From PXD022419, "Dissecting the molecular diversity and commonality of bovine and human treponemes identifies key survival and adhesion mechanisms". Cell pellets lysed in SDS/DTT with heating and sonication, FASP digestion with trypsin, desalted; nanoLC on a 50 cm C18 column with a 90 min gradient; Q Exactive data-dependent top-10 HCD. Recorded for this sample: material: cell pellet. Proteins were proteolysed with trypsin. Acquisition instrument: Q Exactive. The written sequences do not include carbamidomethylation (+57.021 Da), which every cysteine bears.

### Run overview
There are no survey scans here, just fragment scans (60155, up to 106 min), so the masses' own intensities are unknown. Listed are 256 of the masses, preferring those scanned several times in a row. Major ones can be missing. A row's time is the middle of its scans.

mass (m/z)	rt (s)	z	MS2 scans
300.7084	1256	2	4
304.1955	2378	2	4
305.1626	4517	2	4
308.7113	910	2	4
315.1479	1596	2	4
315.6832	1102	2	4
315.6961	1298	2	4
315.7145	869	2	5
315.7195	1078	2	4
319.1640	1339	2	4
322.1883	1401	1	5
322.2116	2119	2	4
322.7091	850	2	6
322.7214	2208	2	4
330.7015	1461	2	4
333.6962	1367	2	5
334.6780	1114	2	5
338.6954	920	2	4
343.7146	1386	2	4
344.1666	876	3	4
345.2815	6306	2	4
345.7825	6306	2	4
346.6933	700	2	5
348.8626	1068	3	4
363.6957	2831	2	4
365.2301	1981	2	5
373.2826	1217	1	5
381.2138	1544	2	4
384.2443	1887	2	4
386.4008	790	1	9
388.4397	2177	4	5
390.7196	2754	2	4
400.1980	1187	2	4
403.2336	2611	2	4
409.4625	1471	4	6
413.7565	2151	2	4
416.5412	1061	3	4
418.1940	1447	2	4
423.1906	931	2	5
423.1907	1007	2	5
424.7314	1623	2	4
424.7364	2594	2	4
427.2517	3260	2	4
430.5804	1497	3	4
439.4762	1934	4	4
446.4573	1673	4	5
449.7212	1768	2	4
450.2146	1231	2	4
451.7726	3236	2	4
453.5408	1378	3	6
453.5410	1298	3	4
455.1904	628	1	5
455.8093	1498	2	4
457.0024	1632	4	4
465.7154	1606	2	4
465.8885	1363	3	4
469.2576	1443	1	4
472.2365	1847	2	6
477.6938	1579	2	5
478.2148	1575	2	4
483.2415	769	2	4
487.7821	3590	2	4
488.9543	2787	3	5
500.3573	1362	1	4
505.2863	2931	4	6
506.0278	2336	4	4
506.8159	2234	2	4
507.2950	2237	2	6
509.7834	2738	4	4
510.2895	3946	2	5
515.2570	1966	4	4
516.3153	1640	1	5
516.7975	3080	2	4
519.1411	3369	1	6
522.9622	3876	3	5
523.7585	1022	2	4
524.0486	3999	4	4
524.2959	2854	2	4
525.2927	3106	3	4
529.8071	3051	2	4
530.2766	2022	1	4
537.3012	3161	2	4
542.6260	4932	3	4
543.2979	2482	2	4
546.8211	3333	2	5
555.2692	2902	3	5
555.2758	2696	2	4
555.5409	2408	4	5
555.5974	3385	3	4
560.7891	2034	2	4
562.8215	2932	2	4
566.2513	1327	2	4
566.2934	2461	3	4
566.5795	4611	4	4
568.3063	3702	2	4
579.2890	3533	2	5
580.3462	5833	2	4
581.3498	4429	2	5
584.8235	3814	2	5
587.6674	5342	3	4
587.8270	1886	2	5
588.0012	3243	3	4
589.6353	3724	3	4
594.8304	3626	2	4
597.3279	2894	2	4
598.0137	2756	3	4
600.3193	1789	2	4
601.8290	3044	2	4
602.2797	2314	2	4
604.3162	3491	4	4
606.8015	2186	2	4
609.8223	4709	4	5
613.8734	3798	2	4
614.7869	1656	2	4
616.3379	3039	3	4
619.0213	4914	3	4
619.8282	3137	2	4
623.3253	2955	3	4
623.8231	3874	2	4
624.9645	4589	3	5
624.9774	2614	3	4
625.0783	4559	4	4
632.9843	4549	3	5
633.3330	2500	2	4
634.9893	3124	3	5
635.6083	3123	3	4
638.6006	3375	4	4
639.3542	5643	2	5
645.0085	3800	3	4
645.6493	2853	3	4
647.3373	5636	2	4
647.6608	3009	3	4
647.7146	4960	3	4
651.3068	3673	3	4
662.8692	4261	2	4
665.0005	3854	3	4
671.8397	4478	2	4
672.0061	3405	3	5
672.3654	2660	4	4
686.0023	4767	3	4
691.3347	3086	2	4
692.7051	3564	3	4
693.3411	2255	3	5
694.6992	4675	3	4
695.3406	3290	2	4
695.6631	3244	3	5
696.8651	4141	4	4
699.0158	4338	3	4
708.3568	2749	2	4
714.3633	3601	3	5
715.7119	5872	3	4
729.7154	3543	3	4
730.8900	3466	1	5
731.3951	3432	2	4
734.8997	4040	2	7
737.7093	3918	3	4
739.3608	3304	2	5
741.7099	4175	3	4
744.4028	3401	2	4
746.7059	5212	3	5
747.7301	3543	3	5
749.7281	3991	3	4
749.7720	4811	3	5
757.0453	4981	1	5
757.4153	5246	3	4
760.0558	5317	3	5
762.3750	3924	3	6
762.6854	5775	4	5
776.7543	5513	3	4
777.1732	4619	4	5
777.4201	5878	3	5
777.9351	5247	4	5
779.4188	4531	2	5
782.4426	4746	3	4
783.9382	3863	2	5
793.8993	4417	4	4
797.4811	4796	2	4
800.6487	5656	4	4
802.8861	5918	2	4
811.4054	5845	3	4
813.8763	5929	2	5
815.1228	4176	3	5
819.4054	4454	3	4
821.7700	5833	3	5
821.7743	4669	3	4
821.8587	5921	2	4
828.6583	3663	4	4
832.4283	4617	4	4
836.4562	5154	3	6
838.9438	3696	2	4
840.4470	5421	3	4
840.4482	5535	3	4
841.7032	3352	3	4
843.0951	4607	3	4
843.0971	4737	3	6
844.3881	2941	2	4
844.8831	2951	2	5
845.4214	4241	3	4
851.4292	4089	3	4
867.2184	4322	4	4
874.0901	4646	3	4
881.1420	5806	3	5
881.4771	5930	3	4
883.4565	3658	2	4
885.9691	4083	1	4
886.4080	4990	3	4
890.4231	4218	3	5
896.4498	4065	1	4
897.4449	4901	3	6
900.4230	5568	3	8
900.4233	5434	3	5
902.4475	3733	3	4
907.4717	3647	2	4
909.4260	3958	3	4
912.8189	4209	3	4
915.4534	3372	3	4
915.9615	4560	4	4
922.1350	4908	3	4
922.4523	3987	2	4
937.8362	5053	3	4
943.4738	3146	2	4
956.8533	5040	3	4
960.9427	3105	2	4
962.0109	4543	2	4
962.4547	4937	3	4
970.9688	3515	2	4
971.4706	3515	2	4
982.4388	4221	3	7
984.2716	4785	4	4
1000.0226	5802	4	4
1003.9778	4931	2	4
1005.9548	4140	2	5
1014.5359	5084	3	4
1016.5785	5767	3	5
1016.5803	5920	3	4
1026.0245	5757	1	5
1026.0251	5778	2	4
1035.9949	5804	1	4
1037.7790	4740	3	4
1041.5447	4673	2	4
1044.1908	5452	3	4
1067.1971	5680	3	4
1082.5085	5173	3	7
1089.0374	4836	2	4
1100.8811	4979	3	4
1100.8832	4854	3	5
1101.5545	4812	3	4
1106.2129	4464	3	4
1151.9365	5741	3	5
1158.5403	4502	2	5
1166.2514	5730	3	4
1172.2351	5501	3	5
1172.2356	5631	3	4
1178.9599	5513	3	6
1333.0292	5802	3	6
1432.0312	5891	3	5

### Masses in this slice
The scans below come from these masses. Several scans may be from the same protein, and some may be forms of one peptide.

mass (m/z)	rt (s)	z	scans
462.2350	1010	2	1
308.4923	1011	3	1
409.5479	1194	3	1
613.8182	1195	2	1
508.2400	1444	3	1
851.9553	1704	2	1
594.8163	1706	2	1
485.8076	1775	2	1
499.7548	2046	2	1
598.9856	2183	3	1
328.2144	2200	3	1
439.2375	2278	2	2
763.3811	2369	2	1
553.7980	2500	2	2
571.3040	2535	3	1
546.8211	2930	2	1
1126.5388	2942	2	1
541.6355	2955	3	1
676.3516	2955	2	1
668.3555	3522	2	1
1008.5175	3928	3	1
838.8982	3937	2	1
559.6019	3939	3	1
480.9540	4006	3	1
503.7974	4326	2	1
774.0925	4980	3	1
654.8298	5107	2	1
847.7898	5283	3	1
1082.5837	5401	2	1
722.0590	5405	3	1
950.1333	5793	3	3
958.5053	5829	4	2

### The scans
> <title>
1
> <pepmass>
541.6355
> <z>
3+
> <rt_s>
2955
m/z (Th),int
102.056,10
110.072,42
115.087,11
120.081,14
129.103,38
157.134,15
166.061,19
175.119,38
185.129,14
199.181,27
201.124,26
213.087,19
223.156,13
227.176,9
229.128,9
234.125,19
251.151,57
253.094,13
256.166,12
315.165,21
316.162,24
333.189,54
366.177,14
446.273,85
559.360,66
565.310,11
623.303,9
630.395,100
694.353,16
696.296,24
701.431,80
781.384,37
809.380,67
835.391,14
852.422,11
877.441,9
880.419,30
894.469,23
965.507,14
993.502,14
Top hit: LHDKAEDIAALISAR - secure, 99%
Assigned peaks: imm E 102.056 | imm H 110.072 | internal IA-CO 157.134 | y_1 175.119 | internal IA 185.129 | internal LI-CO 199.181 | internal IS 201.124 | a_2 223.156 | internal LI 227.176 | y_2-NH3 229.128 | b_2 251.151 | internal HD 253.094 | internal IAA 256.166 | internal DKA 315.165 | y_3-NH3 316.162 | y_3 333.189 | b_3 366.177 | y_4 446.273 | y_5 559.360 | b_5 565.310 | y_6 630.395 | b_6 694.353 | y_7 701.431 | a_7 781.384 | b_7 809.380 | a_9 965.507 | b_9 993.502

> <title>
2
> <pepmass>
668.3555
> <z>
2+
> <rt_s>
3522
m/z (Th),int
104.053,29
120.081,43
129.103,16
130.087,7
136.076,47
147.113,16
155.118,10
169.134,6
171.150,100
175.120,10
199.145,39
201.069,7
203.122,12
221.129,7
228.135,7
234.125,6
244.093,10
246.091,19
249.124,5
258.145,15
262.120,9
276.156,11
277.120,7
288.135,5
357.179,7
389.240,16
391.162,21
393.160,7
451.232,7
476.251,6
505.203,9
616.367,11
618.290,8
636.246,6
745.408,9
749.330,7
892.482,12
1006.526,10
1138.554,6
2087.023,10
Top hit: VVMNFENIIEK - secure, 99%
Assigned peaks: imm M 104.053 | imm F 120.081 | y_1-H2O 129.103 | y_1-NH3 130.087 | y_1 147.113 | a_2 171.150 | b_2 199.145 | internal NI 228.135 | internal NF-CO 234.125 | internal EN 244.093 | internal MN 246.091 | internal FE-CO 249.124 | y_2-H2O 258.145 | internal NF 262.120 | y_2 276.156 | internal FE 277.120 | internal ENI 357.179 | y_3 389.240 | internal NFE 391.162 | internal MNF 393.160 | internal NFEN 505.203 | y_5 616.367 | y_6 745.408 | y_7 892.482 | y_8 1006.526

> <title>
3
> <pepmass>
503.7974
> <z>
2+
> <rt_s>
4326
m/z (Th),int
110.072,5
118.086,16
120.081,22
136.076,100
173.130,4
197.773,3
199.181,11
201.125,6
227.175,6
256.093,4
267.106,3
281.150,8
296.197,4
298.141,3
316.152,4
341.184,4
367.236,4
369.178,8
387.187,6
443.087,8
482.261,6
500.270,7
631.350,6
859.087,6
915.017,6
Top hit: ILADSIIYV - secure, 99%
Assigned peaks: y_1 118.086 | imm Y 136.076 | internal SI-CO 173.130 | a_2 199.181 | internal SI 201.125 | b_2 227.175 | y_2 281.150 | internal DSI-H2O 298.141 | internal DSI 316.152 | internal LADS 387.187 | b_5-H2O 482.261 | b_5 500.270

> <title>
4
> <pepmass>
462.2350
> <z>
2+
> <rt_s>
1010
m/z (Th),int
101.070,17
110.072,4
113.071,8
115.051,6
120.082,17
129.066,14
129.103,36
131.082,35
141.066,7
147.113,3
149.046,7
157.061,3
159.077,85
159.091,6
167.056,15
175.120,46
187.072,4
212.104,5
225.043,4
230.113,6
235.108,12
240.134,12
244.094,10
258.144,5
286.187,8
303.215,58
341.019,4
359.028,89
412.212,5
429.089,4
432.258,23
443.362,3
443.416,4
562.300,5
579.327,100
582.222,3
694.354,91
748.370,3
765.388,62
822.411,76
Top hit: TGADFEKR - secure, 99%
Assigned peaks: internal GA-CO 101.070 | imm F 120.082 | internal GA 129.066 | a_2 131.082 | b_2-H2O 141.066 | b_2 159.077 | y_1 175.120 | internal AD 187.072 | b_3-H2O 212.104 | b_3 230.113 | internal EK-H2O 240.134 | internal GAD 244.094 | internal EK 258.144 | y_2-NH3 286.187 | y_2 303.215 | y_3 432.258 | y_4-NH3 562.300 | y_4 579.327 | y_5 694.354 | y_6-NH3 748.370 | y_6 765.388 | y_7 822.411

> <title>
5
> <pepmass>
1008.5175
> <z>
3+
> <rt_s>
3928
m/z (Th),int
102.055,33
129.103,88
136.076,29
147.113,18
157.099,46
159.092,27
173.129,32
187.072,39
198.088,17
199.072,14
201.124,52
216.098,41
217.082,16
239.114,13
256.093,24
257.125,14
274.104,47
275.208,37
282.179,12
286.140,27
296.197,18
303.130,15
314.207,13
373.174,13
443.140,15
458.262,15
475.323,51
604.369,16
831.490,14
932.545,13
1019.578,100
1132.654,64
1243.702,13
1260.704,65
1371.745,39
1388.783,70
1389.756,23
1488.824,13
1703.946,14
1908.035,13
Top hit: VGESLSTNMTETANTVQQISTNIESIKK - probable, 90%
Assigned peaks: imm E 102.055 | a_2 129.103 | y_1 147.113 | b_2 157.099 | internal SL-CO 173.129 | internal GE 187.072 | internal TN-H2O 198.088 | internal ES-H2O 199.072 | internal SL 201.124 | internal TN 216.098 | internal ES 217.082 | internal GES-H2O 256.093 | internal QQ 257.125 | internal GES 274.104 | y_2 275.208 | b_3 286.140 | internal STN 303.130 | b_4 373.174 | y_8-NH3^2+ 458.262 | y_4 475.323 | y_5 604.369 | y_7 831.490 | y_8 932.545 | y_9 1019.578 | y_10 1132.654 | y_11-NH3 1243.702 | y_11 1260.704 | y_12-NH3 1371.745 | y_12 1388.783

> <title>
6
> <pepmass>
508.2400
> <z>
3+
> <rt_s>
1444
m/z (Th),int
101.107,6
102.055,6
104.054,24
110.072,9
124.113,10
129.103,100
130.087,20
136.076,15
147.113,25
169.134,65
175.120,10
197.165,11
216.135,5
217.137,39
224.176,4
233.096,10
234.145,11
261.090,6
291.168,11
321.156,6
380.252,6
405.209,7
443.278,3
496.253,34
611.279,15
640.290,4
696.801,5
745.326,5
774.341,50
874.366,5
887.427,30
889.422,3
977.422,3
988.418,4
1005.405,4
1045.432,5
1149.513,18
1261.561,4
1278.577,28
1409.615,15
Top hit: IMEAMREQENGSK - secure, 99%
Assigned peaks: imm K 101.107 | imm E 102.055 | imm M 104.054 | y_1-H2O 129.103 | y_1-NH3 130.087 | y_1 147.113 | y_2-H2O 216.135 | a_2 217.137 | internal ME-CO 233.096 | y_2 234.145 | internal ME 261.090 | y_3 291.168 | y_4 405.209 | y_12-NH3^2+ 696.801 | y_11 1278.577 | y_12 1409.615
Likely interfering peptide: KLYDSAYR, 2+, precursor 508.27. Ions: y_1 175.120 | y_4 496.253 | y_5 611.279 | y_6 774.341 | y_7 887.427

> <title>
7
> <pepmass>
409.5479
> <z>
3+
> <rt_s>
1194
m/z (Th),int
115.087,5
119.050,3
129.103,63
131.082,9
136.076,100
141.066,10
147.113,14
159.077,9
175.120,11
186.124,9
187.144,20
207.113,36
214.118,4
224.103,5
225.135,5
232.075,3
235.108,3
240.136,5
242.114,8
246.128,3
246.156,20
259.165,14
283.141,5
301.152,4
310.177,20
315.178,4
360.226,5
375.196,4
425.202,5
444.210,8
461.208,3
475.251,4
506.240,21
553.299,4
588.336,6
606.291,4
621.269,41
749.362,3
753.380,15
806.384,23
Top hit: TGTTIAEKDYK - secure, 99%
Assigned peaks: y_1-H2O 129.103 | a_2 131.082 | imm Y 136.076 | b_2-H2O 141.066 | y_1 147.113 | b_2 159.077 | b_3-H2O 242.114 | y_2 310.177 | y_3 425.202 | internal AEKD 444.210 | y_8-H2O^2+ 475.251 | y_4 553.299 | y_6 753.380
Likely interfering peptide: AYADGKDMEAR, 3+, precursor 409.52. Ions: y_1 175.120 | b_2 235.108 | y_2 246.156 | y_4 506.240 | b_6 606.291 | y_5 621.269 | y_6 749.362 | y_7 806.384

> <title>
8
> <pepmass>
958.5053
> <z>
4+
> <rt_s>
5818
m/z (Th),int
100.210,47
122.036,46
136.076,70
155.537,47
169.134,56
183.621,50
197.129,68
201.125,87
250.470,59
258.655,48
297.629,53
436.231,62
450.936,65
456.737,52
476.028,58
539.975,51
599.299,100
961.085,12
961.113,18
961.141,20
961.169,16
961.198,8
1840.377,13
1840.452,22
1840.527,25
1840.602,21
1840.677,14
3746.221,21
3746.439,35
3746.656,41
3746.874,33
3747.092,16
Top hit: TVNILQDIAEGAGDLTVALPVTGNDEVTQLAIYFNR - uncertain, 60%; alternatively something else - uncertain, 40%
Assigned peaks: imm Y 136.076 | b_2 201.125 | y_3 436.231 | y_4 599.299

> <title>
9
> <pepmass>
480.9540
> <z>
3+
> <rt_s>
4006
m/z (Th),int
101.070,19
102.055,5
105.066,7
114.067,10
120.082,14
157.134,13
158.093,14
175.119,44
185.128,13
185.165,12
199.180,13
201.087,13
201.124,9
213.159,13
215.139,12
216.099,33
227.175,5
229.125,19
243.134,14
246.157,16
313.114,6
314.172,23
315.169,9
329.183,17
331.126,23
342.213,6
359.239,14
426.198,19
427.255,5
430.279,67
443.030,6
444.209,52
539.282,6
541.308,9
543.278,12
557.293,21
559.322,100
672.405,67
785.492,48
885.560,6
Top hit: IDSQIVIIEAIAR - secure, 99%
Assigned peaks: imm Q 101.070 | imm E 102.055 | internal AI-CO 157.134 | y_1-NH3 158.093 | y_1 175.119 | internal AI 185.128 | internal IV-CO 185.165 | internal II-CO 199.180 | internal EA 201.087 | a_2 201.124 | internal IV 213.159 | internal IE-CO 215.139 | internal SQ 216.099 | internal II 227.175 | internal IE 243.134 | y_2 246.157 | internal DSQ-H2O 313.114 | internal IEA 314.172 | internal SQI 329.183 | internal DSQ 331.126 | y_3-NH3 342.213 | y_3 359.239 | b_4-H2O 426.198 | internal IIEA 427.255 | y_4 430.279 | b_4 444.209 | b_5-H2O 539.282 | y_5-H2O 541.308 | b_5 557.293 | y_5 559.322 | y_6 672.405 | y_7 785.492

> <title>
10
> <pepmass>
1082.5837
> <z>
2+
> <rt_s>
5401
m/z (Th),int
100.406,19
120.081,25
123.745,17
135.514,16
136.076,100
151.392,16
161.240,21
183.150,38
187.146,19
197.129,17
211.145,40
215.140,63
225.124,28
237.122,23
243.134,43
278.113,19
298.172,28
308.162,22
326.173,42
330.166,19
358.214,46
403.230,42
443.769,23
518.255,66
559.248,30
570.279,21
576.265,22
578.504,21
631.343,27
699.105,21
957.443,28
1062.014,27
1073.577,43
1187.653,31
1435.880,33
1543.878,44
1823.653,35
Top hit: ELTYNPLFISLEIIDANAK - probable, 90%
Assigned peaks: imm F 120.081 | imm Y 136.076 | internal PL-CO 183.150 | internal PL 211.145 | a_2 215.140 | b_2-H2O 225.124 | b_2 243.134 | internal YN 278.113 | b_3-H2O 326.173 | internal SLE 330.166 | internal PLF 358.214 | y_4 403.230 | y_5 518.255 | y_6 631.343 | y_10 1073.577 | y_14 1543.878

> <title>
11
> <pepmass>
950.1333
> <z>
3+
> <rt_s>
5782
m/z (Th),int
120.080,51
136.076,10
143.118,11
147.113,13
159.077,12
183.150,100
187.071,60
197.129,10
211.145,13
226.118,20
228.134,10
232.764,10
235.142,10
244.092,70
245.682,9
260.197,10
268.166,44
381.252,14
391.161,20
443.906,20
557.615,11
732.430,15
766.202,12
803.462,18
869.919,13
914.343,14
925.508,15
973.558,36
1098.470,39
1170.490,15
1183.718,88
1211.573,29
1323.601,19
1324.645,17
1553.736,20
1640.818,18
Top hit: no peptide assigned

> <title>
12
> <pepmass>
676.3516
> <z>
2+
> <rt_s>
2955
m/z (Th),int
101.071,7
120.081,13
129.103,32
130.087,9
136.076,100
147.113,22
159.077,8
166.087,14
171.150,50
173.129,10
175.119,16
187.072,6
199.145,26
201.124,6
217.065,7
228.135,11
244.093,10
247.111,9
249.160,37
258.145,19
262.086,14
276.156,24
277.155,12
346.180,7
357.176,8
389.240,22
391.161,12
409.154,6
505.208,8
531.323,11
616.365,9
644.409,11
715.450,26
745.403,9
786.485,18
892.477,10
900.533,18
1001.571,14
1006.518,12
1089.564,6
Against scan 2, the neutral mass is about 15.99 Da heavier. The peaks in common include scan 2's b_2, y_1, y_2, y_3, y_5, y_6, y_7 and y_8.
Top hit: VVM[Oxidation]NFENIIEK - secure, 99%
Assigned peaks: imm F 120.081 | y_1-H2O 129.103 | y_1-NH3 130.087 | y_1 147.113 | a_2 171.150 | b_2 199.145 | y_2-H2O 258.145 | y_2 276.156 | b_3 346.180 | internal ENI 357.176 | y_3 389.240 | internal NFE 391.161 | internal M[Oxidation]NF 409.154 | internal NFEN 505.208 | y_5 616.365 | y_6 745.403 | y_7 892.477 | y_8 1006.518 | y_9-CH4SO 1089.564

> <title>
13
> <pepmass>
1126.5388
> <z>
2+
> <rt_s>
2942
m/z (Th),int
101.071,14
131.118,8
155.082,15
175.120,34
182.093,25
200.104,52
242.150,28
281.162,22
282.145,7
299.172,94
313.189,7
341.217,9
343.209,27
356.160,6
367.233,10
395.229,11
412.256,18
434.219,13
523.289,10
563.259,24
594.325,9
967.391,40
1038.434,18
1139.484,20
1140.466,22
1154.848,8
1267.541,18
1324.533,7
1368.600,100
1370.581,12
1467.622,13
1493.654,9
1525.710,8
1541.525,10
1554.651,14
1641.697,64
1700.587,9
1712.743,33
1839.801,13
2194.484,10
Top hit: QAVLQASSVTQTAGSMEQ[Deamidated]MQR - probable, 95%
Assigned peaks: a_1 101.071 | y_1 175.120 | b_2-H2O 182.093 | b_2 200.104 | internal LQ 242.150 | b_3-H2O 281.162 | b_3-NH3 282.145 | b_3 299.172 | internal LQA 313.189 | internal VLQ 341.217 | b_4-NH3 395.229 | b_4 412.256 | y_3 434.219 | b_5-NH3 523.289 | y_4 563.259 | b_6-NH3 594.325 | y_8 967.391 | y_9 1038.434 | y_10 1139.484 | y_11 1267.541 | y_12 1368.600 | y_16 1712.743

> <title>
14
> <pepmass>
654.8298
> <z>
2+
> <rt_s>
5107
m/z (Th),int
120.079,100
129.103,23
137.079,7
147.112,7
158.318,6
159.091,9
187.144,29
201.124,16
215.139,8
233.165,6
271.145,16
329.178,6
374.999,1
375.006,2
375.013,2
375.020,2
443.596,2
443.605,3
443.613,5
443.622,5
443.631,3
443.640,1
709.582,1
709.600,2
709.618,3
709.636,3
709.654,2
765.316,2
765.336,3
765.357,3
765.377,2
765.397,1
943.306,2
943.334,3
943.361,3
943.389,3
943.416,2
Top hit: no confident match

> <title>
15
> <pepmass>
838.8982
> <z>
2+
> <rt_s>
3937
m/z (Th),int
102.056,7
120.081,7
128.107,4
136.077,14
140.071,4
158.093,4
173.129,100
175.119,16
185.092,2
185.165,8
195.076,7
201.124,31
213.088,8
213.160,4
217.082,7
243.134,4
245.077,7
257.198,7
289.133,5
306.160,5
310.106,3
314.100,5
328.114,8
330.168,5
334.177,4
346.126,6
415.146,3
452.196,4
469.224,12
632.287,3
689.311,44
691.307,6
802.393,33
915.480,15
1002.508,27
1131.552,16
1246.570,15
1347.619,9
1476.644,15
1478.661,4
Top hit: SIETDESLIGYYMR - secure, 99%
Assigned peaks: imm E 102.056 | imm Y 136.077 | y_1-NH3 158.093 | a_2 173.129 | y_1 175.119 | b_2 201.124 | internal TD 217.082 | internal IE 243.134 | internal DE 245.077 | y_2-NH3 289.133 | y_2 306.160 | internal ETD-H2O 328.114 | b_3 330.168 | internal IGY 334.177 | internal ETD 346.126 | y_3-NH3 452.196 | y_3 469.224 | y_4 632.287 | y_5 689.311 | y_6 802.393 | y_7 915.480 | y_8 1002.508 | y_9 1131.552 | y_10 1246.570 | y_11 1347.619

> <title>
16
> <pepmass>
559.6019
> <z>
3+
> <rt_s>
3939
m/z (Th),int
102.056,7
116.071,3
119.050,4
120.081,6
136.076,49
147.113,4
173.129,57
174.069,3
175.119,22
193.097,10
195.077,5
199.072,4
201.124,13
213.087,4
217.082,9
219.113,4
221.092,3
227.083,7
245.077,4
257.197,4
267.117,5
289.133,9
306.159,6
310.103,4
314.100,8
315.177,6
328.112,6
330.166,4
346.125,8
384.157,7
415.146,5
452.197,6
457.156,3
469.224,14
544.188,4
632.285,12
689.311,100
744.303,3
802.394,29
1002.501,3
The same neutral mass as scan 15, at another charge and at about the same time. The peaks in common include scan 15's b_3, y_1, y_2, y_3, y_4, y_5, y_6 and y_8.
Top hit: SIETDESLIGYYMR - secure, 99%
Assigned peaks: imm E 102.056 | imm Y 136.076 | a_2 173.129 | y_1 175.119 | internal GY-CO 193.097 | internal TD-H2O 199.072 | b_2 201.124 | internal TD 217.082 | internal GY 221.092 | internal DE 245.077 | y_2-NH3 289.133 | y_2 306.159 | internal ETD-H2O 328.112 | b_3 330.166 | internal ETD 346.125 | internal GYY 384.157 | y_3-NH3 452.197 | y_3 469.224 | y_4 632.285 | y_5 689.311 | b_7-H2O 744.303 | y_6 802.394 | y_8 1002.501

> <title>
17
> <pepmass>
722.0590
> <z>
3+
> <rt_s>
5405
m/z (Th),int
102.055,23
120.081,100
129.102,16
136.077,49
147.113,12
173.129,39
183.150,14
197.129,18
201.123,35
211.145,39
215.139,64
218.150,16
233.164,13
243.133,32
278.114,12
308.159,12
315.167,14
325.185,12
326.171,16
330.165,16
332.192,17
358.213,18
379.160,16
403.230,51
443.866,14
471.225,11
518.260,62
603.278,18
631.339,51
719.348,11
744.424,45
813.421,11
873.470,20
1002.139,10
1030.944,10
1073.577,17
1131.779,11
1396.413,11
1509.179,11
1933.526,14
Same neutral mass as scan 10, in a different charge state and at about the same time. Shared peaks include scan 10's b_2, y_4, y_5, y_6 and y_10.
Top hit: ELTYNPLFISLEIIDANAK - secure, 99%
Assigned peaks: a_1 102.055 | imm F 120.081 | y_1-H2O 129.102 | imm Y 136.077 | y_1 147.113 | internal PL-CO 183.150 | y_2-NH3 201.123 | internal PL 211.145 | a_2 215.139 | y_2 218.150 | b_2 243.133 | internal YN 278.114 | y_3-NH3 315.167 | internal NPL 325.185 | b_3-H2O 326.171 | internal SLE 330.165 | y_3 332.192 | internal PLF 358.213 | internal TYN 379.160 | y_4 403.230 | y_5 518.260 | b_5-H2O 603.278 | y_6 631.339 | y_7 744.424 | b_7-H2O 813.421 | y_8 873.470 | y_10 1073.577

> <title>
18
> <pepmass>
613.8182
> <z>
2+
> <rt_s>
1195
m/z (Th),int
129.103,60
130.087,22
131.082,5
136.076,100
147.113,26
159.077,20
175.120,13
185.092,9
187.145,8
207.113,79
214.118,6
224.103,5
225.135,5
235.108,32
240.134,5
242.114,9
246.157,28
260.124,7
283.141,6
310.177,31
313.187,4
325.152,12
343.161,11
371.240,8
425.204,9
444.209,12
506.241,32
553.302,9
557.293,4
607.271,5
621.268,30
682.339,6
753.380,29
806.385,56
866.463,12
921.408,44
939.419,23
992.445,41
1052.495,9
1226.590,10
Same neutral mass as scan 7, at another charge and at about the same time. Recurring here: scan 7's b_2, y_1, y_2, y_3, y_4 and y_6.
Top hit: TGTTIAEKDYK - secure, 99%
Assigned peaks: y_1-H2O 129.103 | y_1-NH3 130.087 | a_2 131.082 | imm Y 136.076 | y_1 147.113 | b_2 159.077 | b_3-H2O 242.114 | b_3 260.124 | y_2 310.177 | b_4-H2O 343.161 | y_3 425.204 | internal AEKD 444.209 | y_4 553.302 | y_5 682.339 | y_6 753.380 | y_7 866.463
Likely interfering peptide: AYADGKDMEAR, 2+, precursor 613.78. Ions: y_1 175.120 | b_2 235.108 | y_2 246.157 | y_4 506.241 | y_5 621.268 | y_7 806.385 | y_8 921.408 | y_9 992.445

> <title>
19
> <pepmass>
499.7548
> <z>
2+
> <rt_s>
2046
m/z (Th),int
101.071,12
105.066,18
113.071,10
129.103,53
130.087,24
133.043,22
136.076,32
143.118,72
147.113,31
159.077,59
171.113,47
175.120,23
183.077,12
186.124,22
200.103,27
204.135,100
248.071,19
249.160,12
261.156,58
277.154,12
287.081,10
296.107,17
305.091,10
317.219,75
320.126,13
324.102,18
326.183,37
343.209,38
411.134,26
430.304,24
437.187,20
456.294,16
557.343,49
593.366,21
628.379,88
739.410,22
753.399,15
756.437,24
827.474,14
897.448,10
Top hit: TGSCYILGK - secure, 99%
Assigned peaks: y_1-H2O 129.103 | y_1-NH3 130.087 | imm C(cam) 133.043 | imm Y 136.076 | y_1 147.113 | b_2 159.077 | y_2-H2O 186.124 | y_2 204.135 | internal GSC-H2O 287.081 | internal GSC 305.091 | y_3 317.219 | internal SCY 411.134 | y_4 430.304 | internal CYI 437.187 | y_5 593.366 | y_6 753.399 | y_8 897.448
Likely interfering peptide: GLAQATLPAR, 2+, precursor 499.30. Ions: b_2 171.113 | y_1 175.120 | y_3 343.209 | y_4 456.294 | y_5 557.343 | y_6 628.379 | y_7 756.437 | y_8 827.474

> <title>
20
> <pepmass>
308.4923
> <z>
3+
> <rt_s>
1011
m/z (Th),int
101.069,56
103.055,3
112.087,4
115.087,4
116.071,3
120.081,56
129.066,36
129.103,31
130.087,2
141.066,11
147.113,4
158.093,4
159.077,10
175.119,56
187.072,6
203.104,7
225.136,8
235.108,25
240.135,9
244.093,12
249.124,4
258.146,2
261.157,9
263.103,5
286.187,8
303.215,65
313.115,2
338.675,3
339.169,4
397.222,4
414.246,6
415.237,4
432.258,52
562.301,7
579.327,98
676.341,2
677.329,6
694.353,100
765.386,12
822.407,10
Same neutral mass as scan 4, at another charge and at about the same time. Shared peaks include scan 4's b_2, y_1, y_2, y_3, y_4, y_5, y_6 and y_7.
Top hit: TGADFEKR - secure, 99%
Assigned peaks: imm R-NH3 112.087 | imm F 120.081 | internal GA 129.066 | b_2-H2O 141.066 | y_1-NH3 158.093 | b_2 159.077 | y_1 175.119 | internal AD 187.072 | internal DF-CO 235.108 | internal EK-H2O 240.135 | internal GAD 244.093 | internal EK 258.146 | internal DF 263.103 | y_2-NH3 286.187 | y_2 303.215 | y_5-H2O^2+ 338.675 | y_5-NH3^2+ 339.169 | y_3-H2O 414.246 | y_3 432.258 | y_4-NH3 562.301 | y_4 579.327 | y_5-H2O 676.341 | y_5-NH3 677.329 | y_5 694.353 | y_6 765.386 | y_7 822.407

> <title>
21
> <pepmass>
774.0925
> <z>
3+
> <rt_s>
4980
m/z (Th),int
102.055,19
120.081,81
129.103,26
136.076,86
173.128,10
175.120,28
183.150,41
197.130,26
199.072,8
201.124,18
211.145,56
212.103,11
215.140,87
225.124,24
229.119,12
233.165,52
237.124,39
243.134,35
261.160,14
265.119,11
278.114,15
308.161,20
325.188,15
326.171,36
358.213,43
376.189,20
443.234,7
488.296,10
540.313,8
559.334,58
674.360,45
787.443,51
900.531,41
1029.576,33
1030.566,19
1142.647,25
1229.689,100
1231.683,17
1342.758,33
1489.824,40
Relative to scan 17, the neutral mass is about 156.10 Da heavier. Recurring here: that scan's b_2. Moved by the same mass: that scan's y_3 to 488.296 (y_4 here), y_4 to 559.334 (y_5 here), y_5 to 674.360 (y_6 here), y_6 to 787.443 (y_7 here), y_7 to 900.531 (y_8 here).
Top hit: ELTYNPLFISLEIIDANAKR - secure, 99%
Assigned peaks: a_1 102.055 | imm F 120.081 | imm Y 136.076 | internal IS-CO 173.128 | y_1 175.120 | internal PL-CO 183.150 | internal IS 201.124 | internal PL 211.145 | internal NP 212.103 | a_2 215.140 | b_2-H2O 225.124 | internal ID 229.119 | internal LF-CO 233.165 | internal TY-CO 237.124 | b_2 243.134 | internal LF 261.160 | internal TY 265.119 | internal YN 278.114 | internal NPL 325.188 | b_3-H2O 326.171 | internal PLF 358.213 | y_4 488.296 | y_5 559.334 | y_6 674.360 | y_7 787.443 | y_8 900.531 | y_9 1029.576 | y_18-H2O^2+ 1030.566 | y_10 1142.647 | y_11 1229.689

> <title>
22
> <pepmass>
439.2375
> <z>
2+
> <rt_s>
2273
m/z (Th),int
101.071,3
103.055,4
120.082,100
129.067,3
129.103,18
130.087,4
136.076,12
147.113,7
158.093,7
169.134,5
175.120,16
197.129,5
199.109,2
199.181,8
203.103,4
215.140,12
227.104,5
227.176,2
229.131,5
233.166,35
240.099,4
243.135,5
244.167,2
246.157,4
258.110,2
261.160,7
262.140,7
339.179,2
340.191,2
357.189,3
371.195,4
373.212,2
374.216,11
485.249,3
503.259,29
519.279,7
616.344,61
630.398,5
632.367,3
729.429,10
Top hit: unidentified

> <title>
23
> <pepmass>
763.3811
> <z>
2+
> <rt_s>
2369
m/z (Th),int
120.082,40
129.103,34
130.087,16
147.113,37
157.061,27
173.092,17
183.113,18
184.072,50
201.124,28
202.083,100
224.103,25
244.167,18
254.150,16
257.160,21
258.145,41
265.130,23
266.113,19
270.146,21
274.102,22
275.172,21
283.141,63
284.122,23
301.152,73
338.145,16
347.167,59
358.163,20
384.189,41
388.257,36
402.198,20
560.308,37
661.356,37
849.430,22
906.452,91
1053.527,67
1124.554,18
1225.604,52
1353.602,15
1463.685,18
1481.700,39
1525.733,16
Top hit: NSVTAFGSTTGDLQK - secure, 99%
Assigned peaks: imm F 120.082 | y_1-H2O 129.103 | y_1-NH3 130.087 | y_1 147.113 | internal TA 173.092 | internal VT-H2O 183.113 | b_2-H2O 184.072 | internal VT 201.124 | b_2 202.083 | y_2-H2O 257.160 | y_2-NH3 258.145 | internal TGD 274.102 | y_2 275.172 | b_3-H2O 283.141 | b_3-NH3 284.122 | b_3 301.152 | b_4-H2O 384.189 | y_3 388.257 | b_4 402.198 | y_5 560.308 | y_6 661.356 | y_8 849.430 | y_9 906.452 | y_10 1053.527 | y_11 1124.554 | y_12 1225.604

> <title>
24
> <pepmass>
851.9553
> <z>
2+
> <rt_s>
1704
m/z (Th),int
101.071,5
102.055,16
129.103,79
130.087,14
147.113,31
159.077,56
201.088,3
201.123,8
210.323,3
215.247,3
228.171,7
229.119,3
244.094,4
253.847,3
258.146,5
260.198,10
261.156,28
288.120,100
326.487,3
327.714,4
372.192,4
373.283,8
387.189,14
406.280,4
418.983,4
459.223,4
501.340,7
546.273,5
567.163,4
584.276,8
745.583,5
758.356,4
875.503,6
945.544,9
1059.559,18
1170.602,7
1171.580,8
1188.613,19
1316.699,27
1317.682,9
Top hit: SAEVKENAANSTQLIK - secure, 99%
Assigned peaks: imm Q 101.071 | imm E 102.055 | y_1-H2O 129.103 | y_1-NH3 130.087 | y_1 147.113 | b_2 159.077 | internal AE 201.088 | internal EV-CO 201.123 | internal VK 228.171 | internal EV 229.119 | internal EN 244.094 | internal KE 258.146 | y_2 260.198 | b_3 288.120 | y_3 373.283 | b_4 387.189 | y_4 501.340 | b_7 758.356 | y_9 945.544 | y_10 1059.559 | y_11-H2O 1170.602 | y_11-NH3 1171.580 | y_11 1188.613 | y_12 1316.699

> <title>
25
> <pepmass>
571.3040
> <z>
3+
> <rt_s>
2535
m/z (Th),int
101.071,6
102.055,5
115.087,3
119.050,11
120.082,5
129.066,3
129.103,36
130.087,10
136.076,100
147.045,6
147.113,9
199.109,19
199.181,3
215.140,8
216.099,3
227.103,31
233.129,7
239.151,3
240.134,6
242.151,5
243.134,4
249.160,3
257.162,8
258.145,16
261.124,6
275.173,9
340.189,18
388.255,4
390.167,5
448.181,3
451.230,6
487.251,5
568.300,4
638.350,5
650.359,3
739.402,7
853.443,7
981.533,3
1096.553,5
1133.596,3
Top hit: YPELIDKNTSYIQK - secure, 99%
Assigned peaks: imm Q 101.071 | imm E 102.055 | y_1-H2O 129.103 | y_1-NH3 130.087 | imm Y 136.076 | y_1 147.113 | internal PE-CO 199.109 | internal EL-CO 215.140 | internal NT 216.099 | internal PE 227.103 | a_2 233.129 | internal IQ 242.151 | internal EL 243.134 | y_2-H2O 257.162 | y_2-NH3 258.145 | b_2 261.124 | y_2 275.173 | internal PEL 340.189 | y_3 388.255 | b_3 390.167 | b_8^2+ 487.251 | internal PELID 568.300 | y_5 638.350 | y_6 739.402 | y_7 853.443 | y_8 981.533 | y_9 1096.553

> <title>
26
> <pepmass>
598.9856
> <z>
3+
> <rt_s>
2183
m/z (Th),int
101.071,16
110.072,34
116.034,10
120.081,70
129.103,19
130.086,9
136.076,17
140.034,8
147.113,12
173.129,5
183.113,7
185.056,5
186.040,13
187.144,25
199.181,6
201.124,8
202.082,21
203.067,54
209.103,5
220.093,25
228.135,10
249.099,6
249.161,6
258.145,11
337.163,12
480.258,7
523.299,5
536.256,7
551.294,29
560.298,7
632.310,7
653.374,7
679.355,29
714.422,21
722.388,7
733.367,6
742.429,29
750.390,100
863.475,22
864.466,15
Top hit: IRNSVTAFGSTTGDLQK - uncertain, 60%; alternatively something else - uncertain, 40%
Assigned peaks: imm Q 101.071 | imm F 120.081 | y_1-H2O 129.103 | y_1-NH3 130.086 | y_1 147.113 | y_2-NH3 258.145 | y_5 560.298 | b_6-H2O 653.374 | a_7 714.422 | b_7 742.429
Likely interfering peptide: TLQHAQALLNS, 2+, precursor 598.33. Ions: y_2 220.093 | b_4 480.258 | b_5 551.294 | b_6 679.355 | b_7 750.390 | b_8 863.475

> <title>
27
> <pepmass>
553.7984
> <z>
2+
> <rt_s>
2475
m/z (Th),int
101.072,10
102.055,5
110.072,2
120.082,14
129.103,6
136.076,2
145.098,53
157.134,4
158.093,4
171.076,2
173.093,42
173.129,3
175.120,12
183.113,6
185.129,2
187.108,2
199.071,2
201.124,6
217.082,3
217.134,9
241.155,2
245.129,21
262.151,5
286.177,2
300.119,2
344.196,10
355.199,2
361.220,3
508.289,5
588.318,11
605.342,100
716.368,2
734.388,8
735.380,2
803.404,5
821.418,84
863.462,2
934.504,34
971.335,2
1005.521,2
Top hit: TAISEPFVSR - secure, 99%
Assigned peaks: imm E 102.055 | imm F 120.082 | a_2 145.098 | internal AI-CO 157.134 | y_1-NH3 158.093 | b_2 173.093 | internal IS-CO 173.129 | y_1 175.120 | internal IS-H2O 183.113 | internal AI 185.129 | internal VS 187.108 | internal SE-H2O 199.071 | internal IS 201.124 | internal SE 217.082 | y_2-NH3 245.129 | y_2 262.151 | b_3 286.177 | y_3-NH3 344.196 | b_4-H2O 355.199 | y_3 361.220 | y_4 508.289 | y_5-NH3 588.318 | y_5 605.342 | y_6-H2O 716.368 | y_6 734.388 | y_7-H2O 803.404 | y_7 821.418 | y_8 934.504

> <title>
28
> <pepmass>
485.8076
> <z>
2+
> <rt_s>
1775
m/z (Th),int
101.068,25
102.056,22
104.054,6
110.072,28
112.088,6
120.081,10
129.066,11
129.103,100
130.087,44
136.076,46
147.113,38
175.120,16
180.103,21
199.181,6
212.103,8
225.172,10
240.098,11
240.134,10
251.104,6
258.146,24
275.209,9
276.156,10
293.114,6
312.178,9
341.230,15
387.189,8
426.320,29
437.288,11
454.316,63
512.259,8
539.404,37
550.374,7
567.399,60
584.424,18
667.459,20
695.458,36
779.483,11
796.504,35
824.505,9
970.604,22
Top hit: RIAILQEK - secure, 99%
Assigned peaks: imm E 102.056 | imm R-NH3 112.088 | y_1-H2O 129.103 | y_1-NH3 130.087 | y_1 147.113 | y_2-H2O 258.146 | y_2 276.156 | b_3 341.230 | y_3-NH3 387.189 | a_4 426.320 | b_4-NH3 437.288 | b_4 454.316 | a_5 539.404 | b_5-NH3 550.374 | b_5 567.399 | a_6 667.459 | b_6 695.458 | a_7 796.504 | b_7 824.505 | p 970.604

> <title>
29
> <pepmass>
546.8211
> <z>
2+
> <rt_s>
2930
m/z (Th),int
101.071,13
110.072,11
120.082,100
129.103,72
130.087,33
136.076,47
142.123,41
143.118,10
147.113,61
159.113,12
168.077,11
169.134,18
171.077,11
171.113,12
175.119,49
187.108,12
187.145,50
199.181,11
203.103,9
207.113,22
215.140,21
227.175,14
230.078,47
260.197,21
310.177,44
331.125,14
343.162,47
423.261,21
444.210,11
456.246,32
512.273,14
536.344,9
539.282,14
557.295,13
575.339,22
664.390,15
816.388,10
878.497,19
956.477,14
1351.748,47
Top hit: NESIIYLIK - favoured, 80%; alternatively something else - outside chance, 20%
Assigned peaks: y_1-H2O 129.103 | y_1-NH3 130.087 | imm Y 136.076 | y_1 147.113 | y_2 260.197 | b_3 331.125 | b_4 444.210 | y_4 536.344 | b_5-H2O 539.282 | b_5 557.295

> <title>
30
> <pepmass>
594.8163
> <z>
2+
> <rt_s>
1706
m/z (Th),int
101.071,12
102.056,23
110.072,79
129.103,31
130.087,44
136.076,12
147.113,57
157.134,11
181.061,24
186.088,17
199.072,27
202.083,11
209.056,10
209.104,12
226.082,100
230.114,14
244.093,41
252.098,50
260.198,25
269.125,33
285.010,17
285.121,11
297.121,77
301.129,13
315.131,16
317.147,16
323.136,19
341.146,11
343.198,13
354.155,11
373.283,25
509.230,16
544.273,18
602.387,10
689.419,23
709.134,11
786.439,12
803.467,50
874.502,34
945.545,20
Against scan 24, this peptide measures about 514.28 Da lighter. The peaks in common include scan 24's y_1, y_2, y_3 and y_9.
Top hit: ENAANSTQLIK - secure, 99%
Assigned peaks: imm Q 101.071 | a_1 102.056 | y_1-H2O 129.103 | y_1-NH3 130.087 | y_1 147.113 | internal NA 186.088 | internal NS 202.083 | b_2-H2O 226.082 | internal TQ 230.114 | b_2 244.093 | y_2 260.198 | b_3-H2O 297.121 | b_3 315.131 | internal STQ 317.147 | internal TQL 343.198 | y_3 373.283 | y_5 602.387 | y_6 689.419 | y_7-NH3 786.439 | y_7 803.467 | y_8 874.502 | y_9 945.545

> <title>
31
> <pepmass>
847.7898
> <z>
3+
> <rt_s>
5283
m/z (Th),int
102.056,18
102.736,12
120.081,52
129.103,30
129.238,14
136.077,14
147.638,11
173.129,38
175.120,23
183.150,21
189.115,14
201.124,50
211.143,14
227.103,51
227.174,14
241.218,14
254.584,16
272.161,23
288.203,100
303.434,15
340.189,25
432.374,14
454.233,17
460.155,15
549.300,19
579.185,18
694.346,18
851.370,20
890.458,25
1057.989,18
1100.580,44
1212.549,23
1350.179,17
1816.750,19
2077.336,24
Top hit: SLAVNPEIILFDEPLSALDTDLR - probable, 90%
Assigned peaks: imm E 102.056 | imm F 120.081 | a_2 173.129 | y_1 175.120 | internal PL-CO 183.150 | b_2 201.124 | internal PL 211.143 | internal PE 227.103 | internal II 227.174 | b_3 272.161 | y_2 288.203 | internal PEI 340.189 | internal NPEI 454.233 | b_7-NH3 694.346 | y_8 890.458

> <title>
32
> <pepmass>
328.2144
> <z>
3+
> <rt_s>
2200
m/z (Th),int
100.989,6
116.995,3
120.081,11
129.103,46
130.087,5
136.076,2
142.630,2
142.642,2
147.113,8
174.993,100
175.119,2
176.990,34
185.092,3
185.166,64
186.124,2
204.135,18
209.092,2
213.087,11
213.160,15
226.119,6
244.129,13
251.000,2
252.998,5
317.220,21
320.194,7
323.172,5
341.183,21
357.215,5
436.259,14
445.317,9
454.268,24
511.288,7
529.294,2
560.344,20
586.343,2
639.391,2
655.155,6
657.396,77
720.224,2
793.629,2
Top hit: LVIPDKIGK - secure, 99%
Assigned peaks: y_1-H2O 129.103 | y_1-NH3 130.087 | y_1 147.113 | internal PD-CO 185.092 | a_2 185.166 | y_2-H2O 186.124 | y_2 204.135 | internal PD 213.087 | b_2 213.160 | internal DK 244.129 | y_3 317.220 | y_6-H2O^2+ 320.194 | internal PDK 341.183 | internal DKI 357.215 | y_4 445.317 | internal IPDK 454.268 | internal PDKIG 511.288 | y_5 560.344 | y_6-H2O 639.391 | y_6 657.396

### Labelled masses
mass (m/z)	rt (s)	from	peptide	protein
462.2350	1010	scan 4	TGADFEKR	HAMP domain-containing protein (A0AAE6IU31)
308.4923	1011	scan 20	TGADFEKR	HAMP domain-containing protein (A0AAE6IU31)
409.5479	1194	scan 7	TGTTIAEKDYK	HAMP domain-containing protein (A0AAE6IU31)
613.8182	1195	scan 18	TGTTIAEKDYK	HAMP domain-containing protein (A0AAE6IU31)
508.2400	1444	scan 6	IMEAMREQENGSK	a variant or close relative of HAMP domain-containing protein (A0AAE6IU31)
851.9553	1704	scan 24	SAEVKENAANSTQLIK	HAMP domain-containing protein (A0AAE6IU31)
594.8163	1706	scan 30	ENAANSTQLIK	HAMP domain-containing protein (A0AAE6IU31)
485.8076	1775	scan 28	RIAILQEK	HAMP domain-containing protein (A0AAE6IU31)
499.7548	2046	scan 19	TGSCYILGK	HAMP domain-containing protein (A0AAE6IU31)
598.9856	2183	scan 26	IRNSVTAFGSTTGDLQK (uncertain)	HAMP domain-containing protein (A0AAE6IU31), if the peptide is right
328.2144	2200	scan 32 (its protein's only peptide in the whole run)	LVIPDKIGK	Leucine-rich repeat domain-containing protein (A0A0B7GWZ0) (rests on one peptide)
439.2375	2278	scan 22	not assigned	-
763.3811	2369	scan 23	NSVTAFGSTTGDLQK	HAMP domain-containing protein (A0AAE6IU31)
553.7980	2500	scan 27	TAISEPFVSR	HAMP domain-containing protein (A0AAE6IU31)
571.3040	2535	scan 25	YPELIDKNTSYIQK	HAMP domain-containing protein (A0AAE6IU31)
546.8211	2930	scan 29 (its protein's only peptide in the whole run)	NESIIYLIK (uncertain)	Adenylate cyclase, class 3 (A0A1I3IY73), if the peptide is right (rests on one peptide)
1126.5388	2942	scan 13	QAVLQASSVTQTAGSMEQ[Deamidated]MQR	HAMP domain-containing protein (A0AAE6IU31)
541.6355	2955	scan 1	LHDKAEDIAALISAR	HAMP domain-containing protein (A0AAE6IU31)
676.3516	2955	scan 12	VVM[Oxidation]NFENIIEK	HAMP domain-containing protein (A0AAE6IU31)
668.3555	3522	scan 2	VVMNFENIIEK	HAMP domain-containing protein (A0AAE6IU31)
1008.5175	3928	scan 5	VGESLSTNMTETANTVQQISTNIESIKK	HAMP domain-containing protein (A0AAE6IU31)
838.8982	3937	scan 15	SIETDESLIGYYMR	HAMP domain-containing protein (A0AAE6IU31)
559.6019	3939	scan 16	SIETDESLIGYYMR	HAMP domain-containing protein (A0AAE6IU31)
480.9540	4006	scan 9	IDSQIVIIEAIAR	HAMP domain-containing protein (A0AAE6IU31)
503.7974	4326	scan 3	ILADSIIYV	ABC transporter ATP-binding protein (A0A0B7GWX4)
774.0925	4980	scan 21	ELTYNPLFISLEIIDANAKR	HAMP domain-containing protein (A0AAE6IU31)
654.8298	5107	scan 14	not assigned	-
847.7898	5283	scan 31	SLAVNPEIILFDEPLSALDTDLR	ABC transporter ATP-binding protein (A0A0B7GWX4)
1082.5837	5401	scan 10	ELTYNPLFISLEIIDANAK	HAMP domain-containing protein (A0AAE6IU31)
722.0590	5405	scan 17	ELTYNPLFISLEIIDANAK	HAMP domain-containing protein (A0AAE6IU31)
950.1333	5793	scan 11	not assigned	-
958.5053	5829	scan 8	TVNILQDIAEGAGDLTVALPVTGNDEVTQLAIYFNR (uncertain)	HAMP domain-containing protein (A0AAE6IU31), if the peptide is right

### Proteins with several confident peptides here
- Scans 1, 2, 4, 5, 6, 7, 9, 10, 12, 13, 15, 16, 17, 18, 19, 20, 21, 23, 24, 25, 27, 28 and 30: 18 peptides of HAMP domain-containing protein (FUT82_10275, A0AAE6IU31, Treponema phagedenis) or of its close relatives. Scans 8 and 26 may belong here too.
- Scans 3 and 31: 2 peptides of ABC transporter ATP-binding protein (FUT82_04120, A0A0B7GWX4, Treponema phagedenis). These scans cover residues 147-169 and 199-207 of its 207 residues.